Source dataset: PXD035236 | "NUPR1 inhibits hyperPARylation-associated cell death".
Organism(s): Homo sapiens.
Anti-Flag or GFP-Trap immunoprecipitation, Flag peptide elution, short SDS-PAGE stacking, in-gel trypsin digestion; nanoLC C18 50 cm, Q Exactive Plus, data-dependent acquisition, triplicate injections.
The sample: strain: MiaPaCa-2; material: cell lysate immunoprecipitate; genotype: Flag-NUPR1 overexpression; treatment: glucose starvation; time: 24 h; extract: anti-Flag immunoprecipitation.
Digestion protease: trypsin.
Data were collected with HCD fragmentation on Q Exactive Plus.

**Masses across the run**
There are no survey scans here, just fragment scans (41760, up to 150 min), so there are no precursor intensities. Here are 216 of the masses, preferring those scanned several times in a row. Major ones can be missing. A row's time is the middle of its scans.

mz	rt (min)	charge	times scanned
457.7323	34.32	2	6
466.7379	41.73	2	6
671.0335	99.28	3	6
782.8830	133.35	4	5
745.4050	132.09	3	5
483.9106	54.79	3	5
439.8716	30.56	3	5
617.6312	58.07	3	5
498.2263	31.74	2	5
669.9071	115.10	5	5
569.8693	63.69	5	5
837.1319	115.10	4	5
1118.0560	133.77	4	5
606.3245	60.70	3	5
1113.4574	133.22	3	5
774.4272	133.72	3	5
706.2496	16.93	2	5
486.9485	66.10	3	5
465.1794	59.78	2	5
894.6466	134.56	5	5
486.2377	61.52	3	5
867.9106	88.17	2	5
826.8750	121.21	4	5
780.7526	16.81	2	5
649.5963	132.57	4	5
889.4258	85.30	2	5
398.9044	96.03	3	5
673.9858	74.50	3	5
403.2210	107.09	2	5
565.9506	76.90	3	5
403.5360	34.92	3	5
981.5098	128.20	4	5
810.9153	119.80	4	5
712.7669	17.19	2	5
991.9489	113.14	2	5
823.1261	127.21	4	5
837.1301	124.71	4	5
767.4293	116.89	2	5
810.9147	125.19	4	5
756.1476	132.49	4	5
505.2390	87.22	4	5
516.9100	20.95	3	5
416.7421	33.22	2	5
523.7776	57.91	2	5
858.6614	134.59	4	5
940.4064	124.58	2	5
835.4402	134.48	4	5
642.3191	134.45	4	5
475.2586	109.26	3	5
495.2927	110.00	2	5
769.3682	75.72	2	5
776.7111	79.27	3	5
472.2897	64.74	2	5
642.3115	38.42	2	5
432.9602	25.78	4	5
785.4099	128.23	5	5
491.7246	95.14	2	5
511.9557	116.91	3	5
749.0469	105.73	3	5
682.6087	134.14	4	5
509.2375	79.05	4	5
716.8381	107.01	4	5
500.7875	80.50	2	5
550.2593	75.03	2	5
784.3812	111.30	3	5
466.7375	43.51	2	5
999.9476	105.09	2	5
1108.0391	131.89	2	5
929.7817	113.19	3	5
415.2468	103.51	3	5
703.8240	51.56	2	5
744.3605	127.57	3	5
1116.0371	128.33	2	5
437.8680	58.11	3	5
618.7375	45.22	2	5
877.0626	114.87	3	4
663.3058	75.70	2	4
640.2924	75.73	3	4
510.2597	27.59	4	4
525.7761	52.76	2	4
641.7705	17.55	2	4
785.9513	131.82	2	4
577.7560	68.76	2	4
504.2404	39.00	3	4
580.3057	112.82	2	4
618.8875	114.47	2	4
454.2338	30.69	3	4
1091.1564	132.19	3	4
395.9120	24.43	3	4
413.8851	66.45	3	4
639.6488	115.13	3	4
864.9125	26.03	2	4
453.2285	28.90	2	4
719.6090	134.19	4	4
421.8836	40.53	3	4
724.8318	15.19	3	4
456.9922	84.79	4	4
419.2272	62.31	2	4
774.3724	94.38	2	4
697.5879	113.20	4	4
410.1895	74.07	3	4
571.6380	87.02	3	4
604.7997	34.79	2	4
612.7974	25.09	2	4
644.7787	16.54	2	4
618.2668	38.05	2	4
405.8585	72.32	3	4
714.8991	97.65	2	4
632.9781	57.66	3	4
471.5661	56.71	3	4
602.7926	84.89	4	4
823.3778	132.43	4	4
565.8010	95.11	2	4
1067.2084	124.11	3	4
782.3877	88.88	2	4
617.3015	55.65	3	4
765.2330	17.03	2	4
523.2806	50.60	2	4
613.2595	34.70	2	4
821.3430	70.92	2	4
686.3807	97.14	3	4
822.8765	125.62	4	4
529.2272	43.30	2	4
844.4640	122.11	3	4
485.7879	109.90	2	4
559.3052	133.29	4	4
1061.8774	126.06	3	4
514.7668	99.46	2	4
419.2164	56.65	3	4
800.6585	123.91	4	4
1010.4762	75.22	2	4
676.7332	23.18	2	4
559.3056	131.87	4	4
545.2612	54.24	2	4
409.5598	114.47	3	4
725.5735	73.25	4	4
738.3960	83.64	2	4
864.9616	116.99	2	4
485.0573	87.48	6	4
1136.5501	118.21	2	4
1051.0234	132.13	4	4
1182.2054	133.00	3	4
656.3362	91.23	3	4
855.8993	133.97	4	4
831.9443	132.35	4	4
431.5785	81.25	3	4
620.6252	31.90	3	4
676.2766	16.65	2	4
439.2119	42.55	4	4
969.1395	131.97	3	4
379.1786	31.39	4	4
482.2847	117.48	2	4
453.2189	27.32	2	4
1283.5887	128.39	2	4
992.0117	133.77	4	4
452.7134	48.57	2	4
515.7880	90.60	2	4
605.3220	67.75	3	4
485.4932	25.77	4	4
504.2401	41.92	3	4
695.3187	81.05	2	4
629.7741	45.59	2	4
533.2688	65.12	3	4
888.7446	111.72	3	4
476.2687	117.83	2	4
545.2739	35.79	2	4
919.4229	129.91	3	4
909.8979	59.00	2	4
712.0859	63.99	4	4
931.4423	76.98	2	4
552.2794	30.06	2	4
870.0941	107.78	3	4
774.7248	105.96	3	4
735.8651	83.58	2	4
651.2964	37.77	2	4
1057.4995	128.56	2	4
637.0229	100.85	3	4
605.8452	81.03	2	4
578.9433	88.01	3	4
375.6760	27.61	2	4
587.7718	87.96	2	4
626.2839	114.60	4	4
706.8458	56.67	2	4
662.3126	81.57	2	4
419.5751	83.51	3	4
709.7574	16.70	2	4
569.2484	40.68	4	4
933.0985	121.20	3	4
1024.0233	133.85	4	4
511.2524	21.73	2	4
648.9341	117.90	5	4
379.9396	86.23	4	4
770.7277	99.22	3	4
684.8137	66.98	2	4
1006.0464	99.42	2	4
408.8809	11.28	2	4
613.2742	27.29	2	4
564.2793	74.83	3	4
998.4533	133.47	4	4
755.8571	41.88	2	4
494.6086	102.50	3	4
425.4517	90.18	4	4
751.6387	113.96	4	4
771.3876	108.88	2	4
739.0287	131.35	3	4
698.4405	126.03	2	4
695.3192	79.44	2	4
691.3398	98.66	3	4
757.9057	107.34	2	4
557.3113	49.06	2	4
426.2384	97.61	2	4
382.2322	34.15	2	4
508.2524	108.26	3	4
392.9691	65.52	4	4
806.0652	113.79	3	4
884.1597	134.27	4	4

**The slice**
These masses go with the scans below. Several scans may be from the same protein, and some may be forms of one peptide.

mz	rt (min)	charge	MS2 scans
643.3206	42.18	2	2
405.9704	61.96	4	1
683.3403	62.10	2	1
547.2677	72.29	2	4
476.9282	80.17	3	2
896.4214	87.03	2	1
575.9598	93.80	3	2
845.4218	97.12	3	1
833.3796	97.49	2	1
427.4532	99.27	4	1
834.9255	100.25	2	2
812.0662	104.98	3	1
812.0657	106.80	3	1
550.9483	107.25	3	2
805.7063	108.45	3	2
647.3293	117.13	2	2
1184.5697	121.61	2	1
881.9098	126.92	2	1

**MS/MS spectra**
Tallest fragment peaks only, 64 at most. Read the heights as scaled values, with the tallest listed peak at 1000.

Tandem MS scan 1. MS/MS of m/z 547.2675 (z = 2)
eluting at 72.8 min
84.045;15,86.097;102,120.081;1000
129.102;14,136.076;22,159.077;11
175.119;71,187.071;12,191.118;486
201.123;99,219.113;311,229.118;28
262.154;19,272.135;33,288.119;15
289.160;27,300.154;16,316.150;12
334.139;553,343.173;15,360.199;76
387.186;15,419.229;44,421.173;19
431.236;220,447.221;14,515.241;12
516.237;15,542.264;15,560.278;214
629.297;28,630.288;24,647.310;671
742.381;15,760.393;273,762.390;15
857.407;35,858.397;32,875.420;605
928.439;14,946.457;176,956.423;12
Assigned peaks: y(1) +R 175.12, y(2) +N 289.16, y(3) +A 360.20, y(4) +A 431.24, y(5) +E 560.28, y(6) +S 647.31, y(7) +L 760.39, y(8) +D 875.42, y(9) +A 946.46, b(2) +FA 219.11, b(3) +D 334.14, b(4) +L 447.22, y(2)-NH3 272.14, y(3)-NH3 343.17, y(5)-H2O 542.26, y(6)-H2O 629.30, y(6)-NH3 630.29, y(7)-H2O 742.38, y(8)-H2O 857.41, y(8)-NH3 858.40, y(9)-H2O 928.44, a(2) 191.12, a(4) 419.23, int. AD-CO 159.08, int. AD 187.07, int. LS 201.12, int. DL 229.12, int. SEA 288.12, int. ADL 300.15, int. DLS 316.15, int. ADLS 387.19, immonium E-H2O 84.05, immonium L/I 86.10, immonium F 120.08
Leading candidate: FADLSEAANR
Est. probability: 0.99
From: Vimentin (VIM, P08670)

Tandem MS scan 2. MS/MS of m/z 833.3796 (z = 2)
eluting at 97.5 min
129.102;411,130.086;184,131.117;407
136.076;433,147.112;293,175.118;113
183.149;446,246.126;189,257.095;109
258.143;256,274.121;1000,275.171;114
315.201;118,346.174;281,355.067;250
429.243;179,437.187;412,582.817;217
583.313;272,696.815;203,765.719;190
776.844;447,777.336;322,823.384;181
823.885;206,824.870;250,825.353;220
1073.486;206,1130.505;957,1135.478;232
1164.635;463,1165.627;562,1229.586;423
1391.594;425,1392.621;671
Assigned peaks: y(1) +K 147.11, y(2) +Q 275.17, y(8) 1073.49, y(9) +G 1130.51, y(10) +V 1229.59, y(11) +Y 1392.62, y(11)++ 696.82, y(12)++ +C(cam) 776.84, b(2) +LC(cam) 274.12, b(3) +Y 437.19, b(11) 1391.59, y(1)-H2O 129.10, y(1)-NH3 130.09, y(2)-NH3 258.14, a(2) 246.13, precursor-NH3++ 824.87, immonium Y 136.08
Leading candidate: LC(cam)YVGYNIEQEQK and a sodium ion in place of a proton (+21.982 Da), position not fixed by the fragments
Est. probability: 0.90
From: Actin-related protein 2 (ACTR2, P61160)

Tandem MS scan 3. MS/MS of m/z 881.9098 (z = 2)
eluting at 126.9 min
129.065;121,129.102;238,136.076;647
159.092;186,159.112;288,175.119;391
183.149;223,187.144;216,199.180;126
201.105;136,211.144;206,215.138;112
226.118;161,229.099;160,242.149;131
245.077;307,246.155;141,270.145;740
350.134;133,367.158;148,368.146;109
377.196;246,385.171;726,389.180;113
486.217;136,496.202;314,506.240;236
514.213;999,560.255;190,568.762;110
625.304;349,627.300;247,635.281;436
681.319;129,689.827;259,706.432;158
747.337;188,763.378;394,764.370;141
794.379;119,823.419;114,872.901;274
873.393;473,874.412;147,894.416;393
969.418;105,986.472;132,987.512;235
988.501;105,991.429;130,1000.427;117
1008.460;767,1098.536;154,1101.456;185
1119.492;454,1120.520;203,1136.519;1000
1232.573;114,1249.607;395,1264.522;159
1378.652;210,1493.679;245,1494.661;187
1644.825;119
Assigned peaks: y(1) +R 175.12, y(2) +A 246.16, y(3) +M 377.20, y(4) +E 506.24, y(5) +E 635.28, y(6) +K 763.38, y(7) +M 894.42, y(8) +N 1008.46, y(9) +Q 1136.52, y(9)++ 568.76, y(10) +I 1249.61, y(10)++ 625.30, y(11) +E 1378.65, y(11)++ 689.83, y(12) +D 1493.68, y(12)++ 747.34, b(2) +(fo)-LQ 270.15, b(3) +D 385.17, b(4) +E 514.21, b(5) +I 627.30, y(8)-NH3 991.43, y(9)-NH3 1119.49, y(9)-NH3++ 560.26, y(10)-NH3 1232.57, y(11)-NH3++ 681.32, b(3)-H2O 367.16, b(3)-NH3 368.15, b(4)-H2O 496.20, a(2) 242.15, a(4) 486.22, precursor-H2O++ 872.90, precursor-NH3++ 873.39, int. DE 245.08
Leading candidate: (fo)-LQDEIQNMKEEMAR
Est. probability: 0.85
From: Vimentin (VIM, P08670)

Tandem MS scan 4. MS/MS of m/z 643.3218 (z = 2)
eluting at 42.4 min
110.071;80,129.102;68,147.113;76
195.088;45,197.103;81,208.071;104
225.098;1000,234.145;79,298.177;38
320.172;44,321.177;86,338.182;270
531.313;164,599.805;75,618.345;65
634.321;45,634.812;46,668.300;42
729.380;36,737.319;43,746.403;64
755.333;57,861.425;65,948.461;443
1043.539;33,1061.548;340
Assigned peaks: y(1) +K 147.11, y(2) +S 234.15, y(3) +S 321.18, y(5) +PL 531.31, y(6) +S 618.35, y(7) +Q 746.40, y(8) +D 861.43, y(9) +S 948.46, y(10) +I 1061.55, y(11)++ +H 599.81, b(2) +SH 225.10, b(3) +I 338.18, b(6) +SDQ 668.30, b(7) +S 755.33, y(1)-H2O 129.10, y(7)-NH3 729.38, y(10)-H2O 1043.54, b(3)-H2O 320.17, b(7)-H2O 737.32, a(2) 197.10, precursor-H2O++ 634.32, precursor-NH3++ 634.81, int. SPL 298.18, immonium H 110.07
Leading candidate: SHISDQSPLSSK
Est. probability: 0.99
From: Lamina-associated polypeptide 2, isoform alpha (TMPO, P42166)

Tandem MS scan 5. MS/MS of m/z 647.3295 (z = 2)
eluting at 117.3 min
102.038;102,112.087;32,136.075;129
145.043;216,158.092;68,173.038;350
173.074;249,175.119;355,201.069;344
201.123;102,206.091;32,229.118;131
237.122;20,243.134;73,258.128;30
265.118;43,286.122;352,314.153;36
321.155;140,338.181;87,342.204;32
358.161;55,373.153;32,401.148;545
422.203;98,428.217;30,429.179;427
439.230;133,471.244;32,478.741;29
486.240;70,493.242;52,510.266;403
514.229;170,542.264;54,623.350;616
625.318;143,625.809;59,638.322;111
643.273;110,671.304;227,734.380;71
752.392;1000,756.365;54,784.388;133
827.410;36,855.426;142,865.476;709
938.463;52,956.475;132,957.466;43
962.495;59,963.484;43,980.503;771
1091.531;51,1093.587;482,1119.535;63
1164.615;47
Assigned peaks: nothing assigned
Leading candidate: not identified

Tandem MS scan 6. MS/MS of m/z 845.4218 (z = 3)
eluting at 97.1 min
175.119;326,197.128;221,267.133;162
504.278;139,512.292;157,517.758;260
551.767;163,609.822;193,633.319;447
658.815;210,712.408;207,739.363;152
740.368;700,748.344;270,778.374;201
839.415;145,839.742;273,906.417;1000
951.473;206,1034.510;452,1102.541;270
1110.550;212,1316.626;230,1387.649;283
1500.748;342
Assigned peaks: y(1) +R 175.12, y(4) +SLE 504.28, y(5) +E 633.32, y(6) +N(deam) 748.34, y(8) +GT 906.42, y(9) +K 1034.51, y(9)++ 517.76, y(11)++ +AL 609.82, b(4) 512.29, b(6) +SL 712.41, b(9) +TC(cam)E 1102.54, b(9)++ 551.77, b(11) +VD 1316.63, b(11)++ 658.82, b(12) +A 1387.65, b(13) +L 1500.75, b(17)++ 951.47, precursor-H2O+++ 839.42, precursor-NH3+++ 839.74
Leading candidate: RQVQSLTC(cam)EVDALKGTN(deam)ESLER
Est. probability: 0.99
From: Vimentin (VIM, P08670)

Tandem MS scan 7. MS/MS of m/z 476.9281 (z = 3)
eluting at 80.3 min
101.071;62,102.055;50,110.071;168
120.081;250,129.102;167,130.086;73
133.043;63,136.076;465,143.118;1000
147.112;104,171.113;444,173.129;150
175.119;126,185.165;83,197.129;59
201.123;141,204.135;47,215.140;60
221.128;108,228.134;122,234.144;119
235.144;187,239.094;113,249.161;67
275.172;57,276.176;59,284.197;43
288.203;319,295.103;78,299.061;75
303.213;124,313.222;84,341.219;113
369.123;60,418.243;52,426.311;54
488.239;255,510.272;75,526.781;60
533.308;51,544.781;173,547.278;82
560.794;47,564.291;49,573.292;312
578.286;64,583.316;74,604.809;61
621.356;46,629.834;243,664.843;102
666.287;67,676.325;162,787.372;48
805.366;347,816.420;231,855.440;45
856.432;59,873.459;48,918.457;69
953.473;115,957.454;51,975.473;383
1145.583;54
Assigned peaks: y(1) +K 147.11, y(2) +R 303.21, y(3) +D 418.24, y(4) +E 547.28, y(5) +E 676.33, y(6) +E 805.37, y(7) +I 918.46, y(8) +G 975.47, y(8)++ 488.24, y(9)++ +I 544.78, y(10) +G 1145.58, y(10)++ 573.29, y(11)++ +I 629.83, b(2) +AV 171.11, b(3) +I 284.20, b(4) +G 341.22, y(1)-H2O 129.10, y(1)-NH3 130.09, y(8)-H2O 957.45, y(10)-H2O++ 564.29, a(2) 143.12, a(4) 313.22, int. GIG 228.13, immonium E 102.06
Leading candidate: AVIGIGIEEEDRK
Est. probability: 0.99
From: Pre-mRNA-processing factor 6 (PRPF6, O94906)

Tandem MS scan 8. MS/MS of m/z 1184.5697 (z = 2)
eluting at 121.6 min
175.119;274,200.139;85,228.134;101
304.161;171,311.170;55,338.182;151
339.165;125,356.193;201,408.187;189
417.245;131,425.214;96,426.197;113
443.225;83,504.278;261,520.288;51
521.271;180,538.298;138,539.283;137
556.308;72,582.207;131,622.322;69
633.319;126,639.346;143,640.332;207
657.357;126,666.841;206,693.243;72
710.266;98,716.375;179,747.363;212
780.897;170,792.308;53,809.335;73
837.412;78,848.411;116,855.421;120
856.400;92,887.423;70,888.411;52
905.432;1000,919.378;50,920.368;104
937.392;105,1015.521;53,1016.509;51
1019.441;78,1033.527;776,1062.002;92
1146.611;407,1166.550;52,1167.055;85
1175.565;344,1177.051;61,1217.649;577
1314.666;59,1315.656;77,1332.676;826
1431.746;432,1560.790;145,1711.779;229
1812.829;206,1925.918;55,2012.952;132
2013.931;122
Compared with scan 6, the neutral mass is about 166.12 Da lighter. Recurring here: that scan's y(1), y(4) and y(5).
Assigned peaks: y(1) +R 175.12, y(2) +E 304.16, y(3) +L 417.25, y(4) +S 504.28, y(5) +E 633.32, y(6) +N 747.36, y(7) +T 848.41, y(8) +G 905.43, y(9) +K 1033.53, y(10) +L 1146.61, y(11) +A 1217.65, y(12) +D 1332.68, y(12)++ 666.84, y(13) +V 1431.75, y(13)++ 716.38, y(14) +E 1560.79, y(14)++ 780.90, y(15) +C(triox) 1711.78, y(15)++ 856.40, y(16) +T 1812.83, y(17) +L 1925.92, y(18) +S 2012.95, b(2) +QV 228.13, b(3) +Q 356.19, b(4) +S 443.23, b(5) +L 556.31, b(6) +T 657.36, b(8) +C(triox)E 937.39, y(8)-H2O 887.42, y(8)-NH3 888.41, y(9)-H2O 1015.52, y(9)-NH3 1016.51, y(12)-H2O 1314.67, y(12)-NH3 1315.66, y(19)-H2O++ 1062.00, b(3)-H2O 338.18, b(3)-NH3 339.17, b(4)-H2O 425.21, b(4)-NH3 426.20, b(5)-H2O 538.30, b(5)-NH3 539.28, b(6)-H2O 639.35, b(6)-NH3 640.33, b(8)-H2O 919.38, b(8)-NH3 920.37, b(9)-NH3 1019.44, a(2) 200.14, precursor-H2O++ 1175.57
Leading candidate: QVQSLTC(triox)EVDALKGTNESLER
Est. probability: 0.90
From: Vimentin (VIM, P08670)

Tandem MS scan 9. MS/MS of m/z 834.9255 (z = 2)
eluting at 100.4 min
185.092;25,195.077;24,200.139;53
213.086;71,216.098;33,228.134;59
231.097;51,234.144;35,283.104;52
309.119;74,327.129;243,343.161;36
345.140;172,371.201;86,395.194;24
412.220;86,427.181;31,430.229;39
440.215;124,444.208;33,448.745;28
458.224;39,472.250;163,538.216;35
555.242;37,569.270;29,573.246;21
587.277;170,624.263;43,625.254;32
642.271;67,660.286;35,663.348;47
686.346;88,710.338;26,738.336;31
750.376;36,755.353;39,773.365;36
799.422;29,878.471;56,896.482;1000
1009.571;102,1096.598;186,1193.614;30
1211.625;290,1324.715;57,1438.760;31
Assigned peaks: y(2) +SK 234.14, y(3) +H 371.20, y(4) +T 472.25, y(5) +D 587.28, y(6) +V 686.35, y(8) +PL 896.48, y(8)++ 448.75, y(9) +L 1009.57, y(10) +S 1096.60, y(11) +D 1211.63, y(12) +L 1324.72, y(13) +N 1438.76, b(2) +ET 231.10, b(3) +N 345.14, b(4) +L 458.22, b(5) +D 573.25, b(6) +S 660.29, b(7) +L 773.37, y(5)-H2O 569.27, y(8)-H2O 878.47, y(11)-H2O 1193.61, b(2)-H2O 213.09, b(3)-H2O 327.13, b(4)-H2O 440.22, b(5)-H2O 555.24, b(6)-H2O 642.27, b(7)-H2O 755.35, a(4) 430.23, int. NL-CO 200.14, int. TN 216.10, int. NL 228.13, int. NLD 343.16, int. TNLD 444.21, int. PLVDTH 663.35
Leading candidate: ETNLDSLPLVDTHSK
Est. probability: 0.99
From: Vimentin (VIM, P08670)

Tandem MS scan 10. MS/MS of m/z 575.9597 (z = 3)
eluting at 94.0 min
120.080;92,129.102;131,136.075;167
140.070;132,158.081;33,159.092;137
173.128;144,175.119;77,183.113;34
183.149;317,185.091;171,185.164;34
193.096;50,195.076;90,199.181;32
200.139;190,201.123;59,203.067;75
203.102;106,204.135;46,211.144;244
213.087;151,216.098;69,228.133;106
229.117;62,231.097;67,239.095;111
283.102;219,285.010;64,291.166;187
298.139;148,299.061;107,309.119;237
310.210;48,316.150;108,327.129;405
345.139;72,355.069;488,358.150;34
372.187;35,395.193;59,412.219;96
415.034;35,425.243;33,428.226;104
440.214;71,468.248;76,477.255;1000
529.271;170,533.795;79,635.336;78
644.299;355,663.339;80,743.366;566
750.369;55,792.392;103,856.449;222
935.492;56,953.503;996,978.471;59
Assigned peaks: nothing assigned
Leading candidate: no peptide assigned

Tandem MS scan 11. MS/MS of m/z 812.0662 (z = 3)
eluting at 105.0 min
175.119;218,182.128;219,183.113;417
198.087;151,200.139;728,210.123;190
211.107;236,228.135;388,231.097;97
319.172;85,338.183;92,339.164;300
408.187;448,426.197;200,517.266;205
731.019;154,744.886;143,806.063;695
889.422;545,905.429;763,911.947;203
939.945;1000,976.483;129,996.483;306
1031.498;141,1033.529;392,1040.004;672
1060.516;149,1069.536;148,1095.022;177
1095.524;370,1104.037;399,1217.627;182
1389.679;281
Compared with scan 8, this peptide measures about 66.05 Da heavier. Shared peaks include scan 8's b(2), y(1), y(8) and y(9). Moved by the same mass, divided by the ion's charge: scan 8's y(15)++ to 889.42.
Assigned peaks: y(1) +R 175.12, y(8) 905.43, y(9) +K 1033.53, y(9)++ 517.27, y(12) +D(cam)AL 1389.68, y(13)++ +V 744.89, y(15)++ +C(cam)E 889.42, y(16)++ +T 939.95, y(17)++ +L 996.48, y(18)++ +S 1040.00, y(19)++ +Q 1104.04, b(2) +QV 228.14, y(18)-NH3++ 1031.50, y(19)-H2O++ 1095.02, y(19)-NH3++ 1095.52, b(2)-H2O 210.12, b(2)-NH3 211.11, b(3)-H2O 338.18, b(3)-NH3 339.16, b(4)-NH3 426.20, a(2) 200.14, precursor-H2O+++ 806.06
Leading candidate: QVQSLTC(cam)EVD(cam)ALKGTNESLER
Est. probability: 0.70
From: Vimentin (VIM, P08670), if the peptide is right

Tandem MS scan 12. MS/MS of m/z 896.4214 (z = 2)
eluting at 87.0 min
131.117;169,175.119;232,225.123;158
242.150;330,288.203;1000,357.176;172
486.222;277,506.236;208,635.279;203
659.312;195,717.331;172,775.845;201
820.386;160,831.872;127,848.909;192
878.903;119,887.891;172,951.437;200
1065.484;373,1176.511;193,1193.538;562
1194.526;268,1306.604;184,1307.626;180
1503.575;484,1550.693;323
Compared with scan 3, this peptide measures about 29.02 Da heavier. Recurring here: scan 3's y(1), y(4) and y(5).
Assigned peaks: y(1) +R 175.12, y(4) +EMA 506.24, y(5) +E 635.28, y(6) +K(cam) 820.39, y(7) +M 951.44, y(8) +N 1065.48, y(9) +Q 1193.54, y(10) +I 1306.60, y(12) +DE 1550.69, y(12)++ 775.85, b(2) +LQ 242.15, b(3) +D 357.18, b(4) +E 486.22, y(9)-NH3 1176.51, b(2)-NH3 225.12
Leading candidate: LQDEIQNMK(cam)EEMAR
Est. probability: 0.70
From: Vimentin (VIM, P08670), if the peptide is right

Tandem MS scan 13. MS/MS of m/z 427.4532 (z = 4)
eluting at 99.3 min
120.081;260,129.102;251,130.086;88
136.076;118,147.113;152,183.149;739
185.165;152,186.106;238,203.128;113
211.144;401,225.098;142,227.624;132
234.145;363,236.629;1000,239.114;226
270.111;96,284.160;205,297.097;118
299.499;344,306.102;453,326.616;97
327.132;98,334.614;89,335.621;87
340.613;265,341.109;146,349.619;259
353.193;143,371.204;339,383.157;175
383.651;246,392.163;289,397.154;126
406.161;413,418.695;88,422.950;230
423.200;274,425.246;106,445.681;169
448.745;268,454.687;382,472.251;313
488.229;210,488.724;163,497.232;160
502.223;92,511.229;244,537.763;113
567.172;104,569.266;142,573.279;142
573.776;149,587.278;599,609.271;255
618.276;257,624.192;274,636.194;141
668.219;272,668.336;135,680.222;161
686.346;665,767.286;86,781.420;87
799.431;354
Relative to scan 9, the neutral mass is about 37.95 Da heavier. Recurring here: scan 9's y(2), y(3), y(4), y(5), y(6) and y(8)++.
Assigned peaks: y(1) +K 147.11, y(2) +S 234.15, y(3) +H 371.20, y(3)++ 186.11, y(4) +T 472.25, y(4)++ 236.63, y(5) +D 587.28, y(6) +V 686.35, y(7) +L 799.43, y(8)++ +P 448.75, y(8)+++ 299.50, y(1)-H2O 129.10, y(1)-NH3 130.09, y(3)-H2O 353.19, y(4)-H2O++ 227.62, y(5)-H2O 569.27, y(6)-H2O 668.34, y(7)-H2O 781.42, b(3)-H2O 327.13, b(6)-H2O 680.22, precursor-H2O++++ 422.95, precursor-NH3++++ 423.20, int. LP-CO 183.15, int. LP 211.14, int. HS 225.10, int. TH 239.11
Leading candidate: ETNLDSLPLVDTHSK, carrying a calcium ion in place of two protons (+37.947 Da) at an undetermined site
Est. probability: 0.90
From: Vimentin (VIM, P08670)

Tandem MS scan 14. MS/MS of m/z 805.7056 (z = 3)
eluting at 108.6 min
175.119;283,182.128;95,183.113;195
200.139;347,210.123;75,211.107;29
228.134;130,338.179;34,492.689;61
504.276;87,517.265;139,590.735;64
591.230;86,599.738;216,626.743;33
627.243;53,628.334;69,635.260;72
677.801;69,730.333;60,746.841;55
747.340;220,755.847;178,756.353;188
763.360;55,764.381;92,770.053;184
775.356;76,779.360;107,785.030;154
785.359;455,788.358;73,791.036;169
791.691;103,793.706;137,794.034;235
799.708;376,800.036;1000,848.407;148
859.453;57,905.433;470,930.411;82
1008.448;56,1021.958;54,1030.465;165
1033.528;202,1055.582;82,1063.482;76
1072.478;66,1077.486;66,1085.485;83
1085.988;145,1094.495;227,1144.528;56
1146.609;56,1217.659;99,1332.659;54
Compared with scan 8, the neutral mass is about 46.97 Da heavier. Recurring here: that scan's y(1), y(4), y(7), y(8), y(9), y(10), y(11) and y(12).
Assigned peaks: y(1) +R 175.12, y(4) +SLE 504.28, y(7) +TNE 848.41, y(8) +G 905.43, y(9) +K 1033.53, y(9)++ 517.27, y(10) +L 1146.61, y(11) +A 1217.66, y(12) +D 1332.66, y(16)++ 930.41, y(18)++ +SL 1030.47, y(19)++ +Q 1094.50, b(2) +QV 228.13, b(13)++ 755.85, y(6)-NH3 730.33, y(18)-NH3++ 1021.96, y(19)-H2O++ 1085.49, y(19)-NH3++ 1085.99, b(2)-H2O 210.12, b(2)-NH3 211.11, b(3)-H2O 338.18, b(13)-H2O++ 746.84, b(13)-NH3++ 747.34, b(14)-H2O++ 775.36, a(2) 200.14, precursor-H2O+++ 799.71, precursor-NH3+++ 800.04, b(13)++ isotope 756.35
Leading candidate: QVQSLTC(cam)EVDALKGTNESLER with a calcium ion in place of two protons (+37.947 Da) (unlocalised)
Est. probability: 0.90
From: Vimentin (VIM, P08670)

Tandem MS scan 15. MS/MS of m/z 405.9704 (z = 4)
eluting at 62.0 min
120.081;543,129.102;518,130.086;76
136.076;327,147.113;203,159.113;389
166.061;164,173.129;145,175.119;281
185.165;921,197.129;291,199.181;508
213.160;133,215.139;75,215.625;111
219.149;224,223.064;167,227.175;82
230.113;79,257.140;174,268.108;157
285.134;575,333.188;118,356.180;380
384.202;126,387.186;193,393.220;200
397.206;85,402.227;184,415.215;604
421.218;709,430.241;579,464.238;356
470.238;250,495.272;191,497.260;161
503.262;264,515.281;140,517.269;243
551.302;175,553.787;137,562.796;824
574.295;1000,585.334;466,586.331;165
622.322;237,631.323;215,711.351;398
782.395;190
Assigned peaks: y(1) +R 175.12, y(3) +TG 333.19, y(4) +P 430.24, y(4)++ 215.63, y(5) +S 517.27, y(6) +G 574.30, y(7) +H 711.35, y(7)++ 356.18, y(8) +A 782.40, y(11)++ +TQL 562.80, y(12)++ +H 631.32, y(12)+++ 421.22, y(13)+++ +F 470.24, y(14)+++ +V 503.26, b(2) +LV 213.16, y(11)-H2O++ 553.79, y(12)-H2O++ 622.32, b(9)-H2O++ 515.28, a(2) 185.17, int. TQ 230.11, int. FH-CO 257.14, int. FH 285.13, int. VFH 384.20, immonium F 120.08
Leading candidate: LVFHTQLAHGSPTGR
Est. probability: 0.99
From: PDZ domain-containing protein GIPC1 (GIPC1, O14908)

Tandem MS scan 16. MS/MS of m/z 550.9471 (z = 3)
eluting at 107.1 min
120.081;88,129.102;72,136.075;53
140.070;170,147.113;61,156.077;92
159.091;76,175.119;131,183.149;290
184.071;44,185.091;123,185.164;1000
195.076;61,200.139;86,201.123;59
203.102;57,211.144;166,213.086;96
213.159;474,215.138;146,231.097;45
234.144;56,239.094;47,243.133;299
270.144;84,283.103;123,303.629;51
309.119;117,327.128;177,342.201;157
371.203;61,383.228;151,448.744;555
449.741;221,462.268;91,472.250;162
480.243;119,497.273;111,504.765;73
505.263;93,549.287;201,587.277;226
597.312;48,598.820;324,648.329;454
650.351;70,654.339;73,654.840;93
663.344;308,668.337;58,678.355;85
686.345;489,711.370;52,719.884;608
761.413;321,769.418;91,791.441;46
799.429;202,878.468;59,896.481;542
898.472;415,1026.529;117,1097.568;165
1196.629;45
Assigned peaks: y(1) +K 147.11, y(2) +S 234.14, y(3) +H 371.20, y(4) +T 472.25, y(5) +D 587.28, y(6) +V 686.35, y(7) +L 799.43, y(8) +P 896.48, y(8)++ 448.74, y(13)++ 719.88, b(2) +ET(-h2o) 213.09, b(3) +N 327.13, y(1)-H2O 129.10, y(6)-H2O 668.34, y(8)-H2O 878.47, y(11)-H2O++ 597.31, y(12)-NH3++ 654.34, y(13)-NH3++ 711.37, b(2)-H2O 195.08, b(3)-H2O 309.12, a(2) 185.09, int. PLVDTH 663.34, y(12)-NH3++ isotope 654.84
Leading candidate: ET(-h2o)NLDSLPLVDTHSK
Est. probability: 0.30
Competing matches: ETNLD(-h2o)SLPLVDTHSK - 0.25; E(-h2o)TNLDSLPLVDTHSK - 0.20; ETNLDS(-h2o)LPLVDTHSK - 0.15
From: Vimentin (VIM, P08670)

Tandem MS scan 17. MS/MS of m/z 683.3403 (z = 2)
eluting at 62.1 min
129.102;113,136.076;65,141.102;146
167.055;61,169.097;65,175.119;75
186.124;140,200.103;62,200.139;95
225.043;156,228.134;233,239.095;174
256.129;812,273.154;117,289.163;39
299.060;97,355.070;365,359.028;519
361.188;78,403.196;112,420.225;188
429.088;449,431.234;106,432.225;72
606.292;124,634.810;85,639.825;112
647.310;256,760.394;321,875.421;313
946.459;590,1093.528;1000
Compared with scan 1, the neutral mass is about 272.15 Da heavier. Recurring here: that scan's y(1), y(2), y(4), y(6), y(7), y(8) and y(9). Moved by the same mass: that scan's b(3) to 606.29 (b(5) here).
Assigned peaks: y(1) +R 175.12, y(2) +N 289.16, y(4) +AA 431.23, y(6) +SE 647.31, y(7) +L 760.39, y(8) +D 875.42, y(9) +A 946.46, y(10) +F 1093.53, y(11)++ +K(cam) 639.83, b(2) +SK(cam) 273.15, b(3) +F 420.23, b(5) +AD 606.29, b(2)-NH3 256.13, b(3)-NH3 403.20
Leading candidate: SK(cam)FADLSEAANR
Est. probability: 0.70
From: Vimentin (VIM, P08670), if the peptide is right

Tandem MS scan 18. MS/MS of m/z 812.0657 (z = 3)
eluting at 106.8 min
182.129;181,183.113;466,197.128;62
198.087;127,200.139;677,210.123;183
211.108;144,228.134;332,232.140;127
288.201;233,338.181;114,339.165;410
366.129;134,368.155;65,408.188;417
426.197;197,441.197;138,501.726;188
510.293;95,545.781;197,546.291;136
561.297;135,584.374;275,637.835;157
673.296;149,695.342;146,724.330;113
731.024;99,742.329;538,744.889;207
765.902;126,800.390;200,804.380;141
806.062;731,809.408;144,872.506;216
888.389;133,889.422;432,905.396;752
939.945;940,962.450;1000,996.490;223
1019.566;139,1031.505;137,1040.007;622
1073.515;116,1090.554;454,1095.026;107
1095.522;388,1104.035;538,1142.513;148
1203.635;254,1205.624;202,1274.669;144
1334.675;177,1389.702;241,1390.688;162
Assigned peaks: y(4) 561.30, y(6) +NE 804.38, y(8) +GT 962.45, y(9) +K 1090.55, y(9)++ 545.78, y(10) +L 1203.64, y(11) +A 1274.67, y(11)++ 637.84, y(12) +D 1389.70, y(12)++ 695.34, y(13)++ +V 744.89, y(14)++ +E 809.41, y(15)++ +C(cam) 889.42, y(16)++ +T 939.95, y(17)++ +L 996.49, y(18)++ +S 1040.01, y(19)++ +Q 1104.04, b(2) +QV 228.13, y(7)-NH3 888.39, y(9)-NH3 1073.52, y(14)-H2O++ 800.39, y(18)-NH3++ 1031.51, y(19)-H2O++ 1095.03, y(19)-NH3++ 1095.52, b(2)-H2O 210.12, b(2)-NH3 211.11, b(3)-H2O 338.18, b(3)-NH3 339.17, b(4)-NH3 426.20, b(10)-H2O 1142.51, a(2) 200.14, precursor-H2O+++ 806.06
Leading candidate: QVQSLTC(cam)EVDALKGTNESLE(cam)R
Est. probability: 0.45
From: Vimentin (VIM, P08670), if the peptide is right

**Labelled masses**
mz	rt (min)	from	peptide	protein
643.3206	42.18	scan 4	SHISDQSPLSSK	TMPO
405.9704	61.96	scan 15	LVFHTQLAHGSPTGR	GIPC1
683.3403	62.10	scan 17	SK(cam)FADLSEAANR (uncertain)	VIM, if the peptide is right
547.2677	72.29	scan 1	FADLSEAANR	VIM
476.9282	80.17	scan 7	AVIGIGIEEEDRK	PRPF6
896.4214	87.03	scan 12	LQDEIQNMK(cam)EEMAR (uncertain)	VIM, if the peptide is right
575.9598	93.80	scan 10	no label	-
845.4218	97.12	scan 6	RQVQSLTC(cam)EVDALKGTN(deam)ESLER	VIM
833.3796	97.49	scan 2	LC(cam)YVGYNIEQEQK, carrying a sodium ion in place of a proton (+21.982 Da) at an undetermined site	ACTR2
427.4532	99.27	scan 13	ETNLDSLPLVDTHSK, carrying a calcium ion in place of two protons (+37.947 Da) at an undetermined site	VIM
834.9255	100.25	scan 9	ETNLDSLPLVDTHSK	VIM
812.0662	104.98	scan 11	QVQSLTC(cam)EVD(cam)ALKGTNESLER (uncertain)	VIM, if the peptide is right
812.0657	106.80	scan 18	QVQSLTC(cam)EVDALKGTNESLE(cam)R (only a guess)	VIM, if the peptide is right
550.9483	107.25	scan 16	ET(-h2o)NLDSLPLVDTHSK (site uncertain)	VIM
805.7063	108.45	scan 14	QVQSLTC(cam)EVDALKGTNESLER and a calcium ion in place of two protons (+37.947 Da), position not fixed by the fragments	VIM
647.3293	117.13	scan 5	no label	-
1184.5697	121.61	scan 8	QVQSLTC(triox)EVDALKGTNESLER	VIM
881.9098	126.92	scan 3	(fo)-LQDEIQNMKEEMAR	VIM

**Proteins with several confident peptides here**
- Scans 1, 3, 6, 8, 9, 13, 14 and 16: 5 peptides of Vimentin (VIM, P08670). These scans cover residues 295-304, 321-342, 365-378 and 425-439 of its 466 residues. Scans 11, 12, 17 and 18 may belong here too.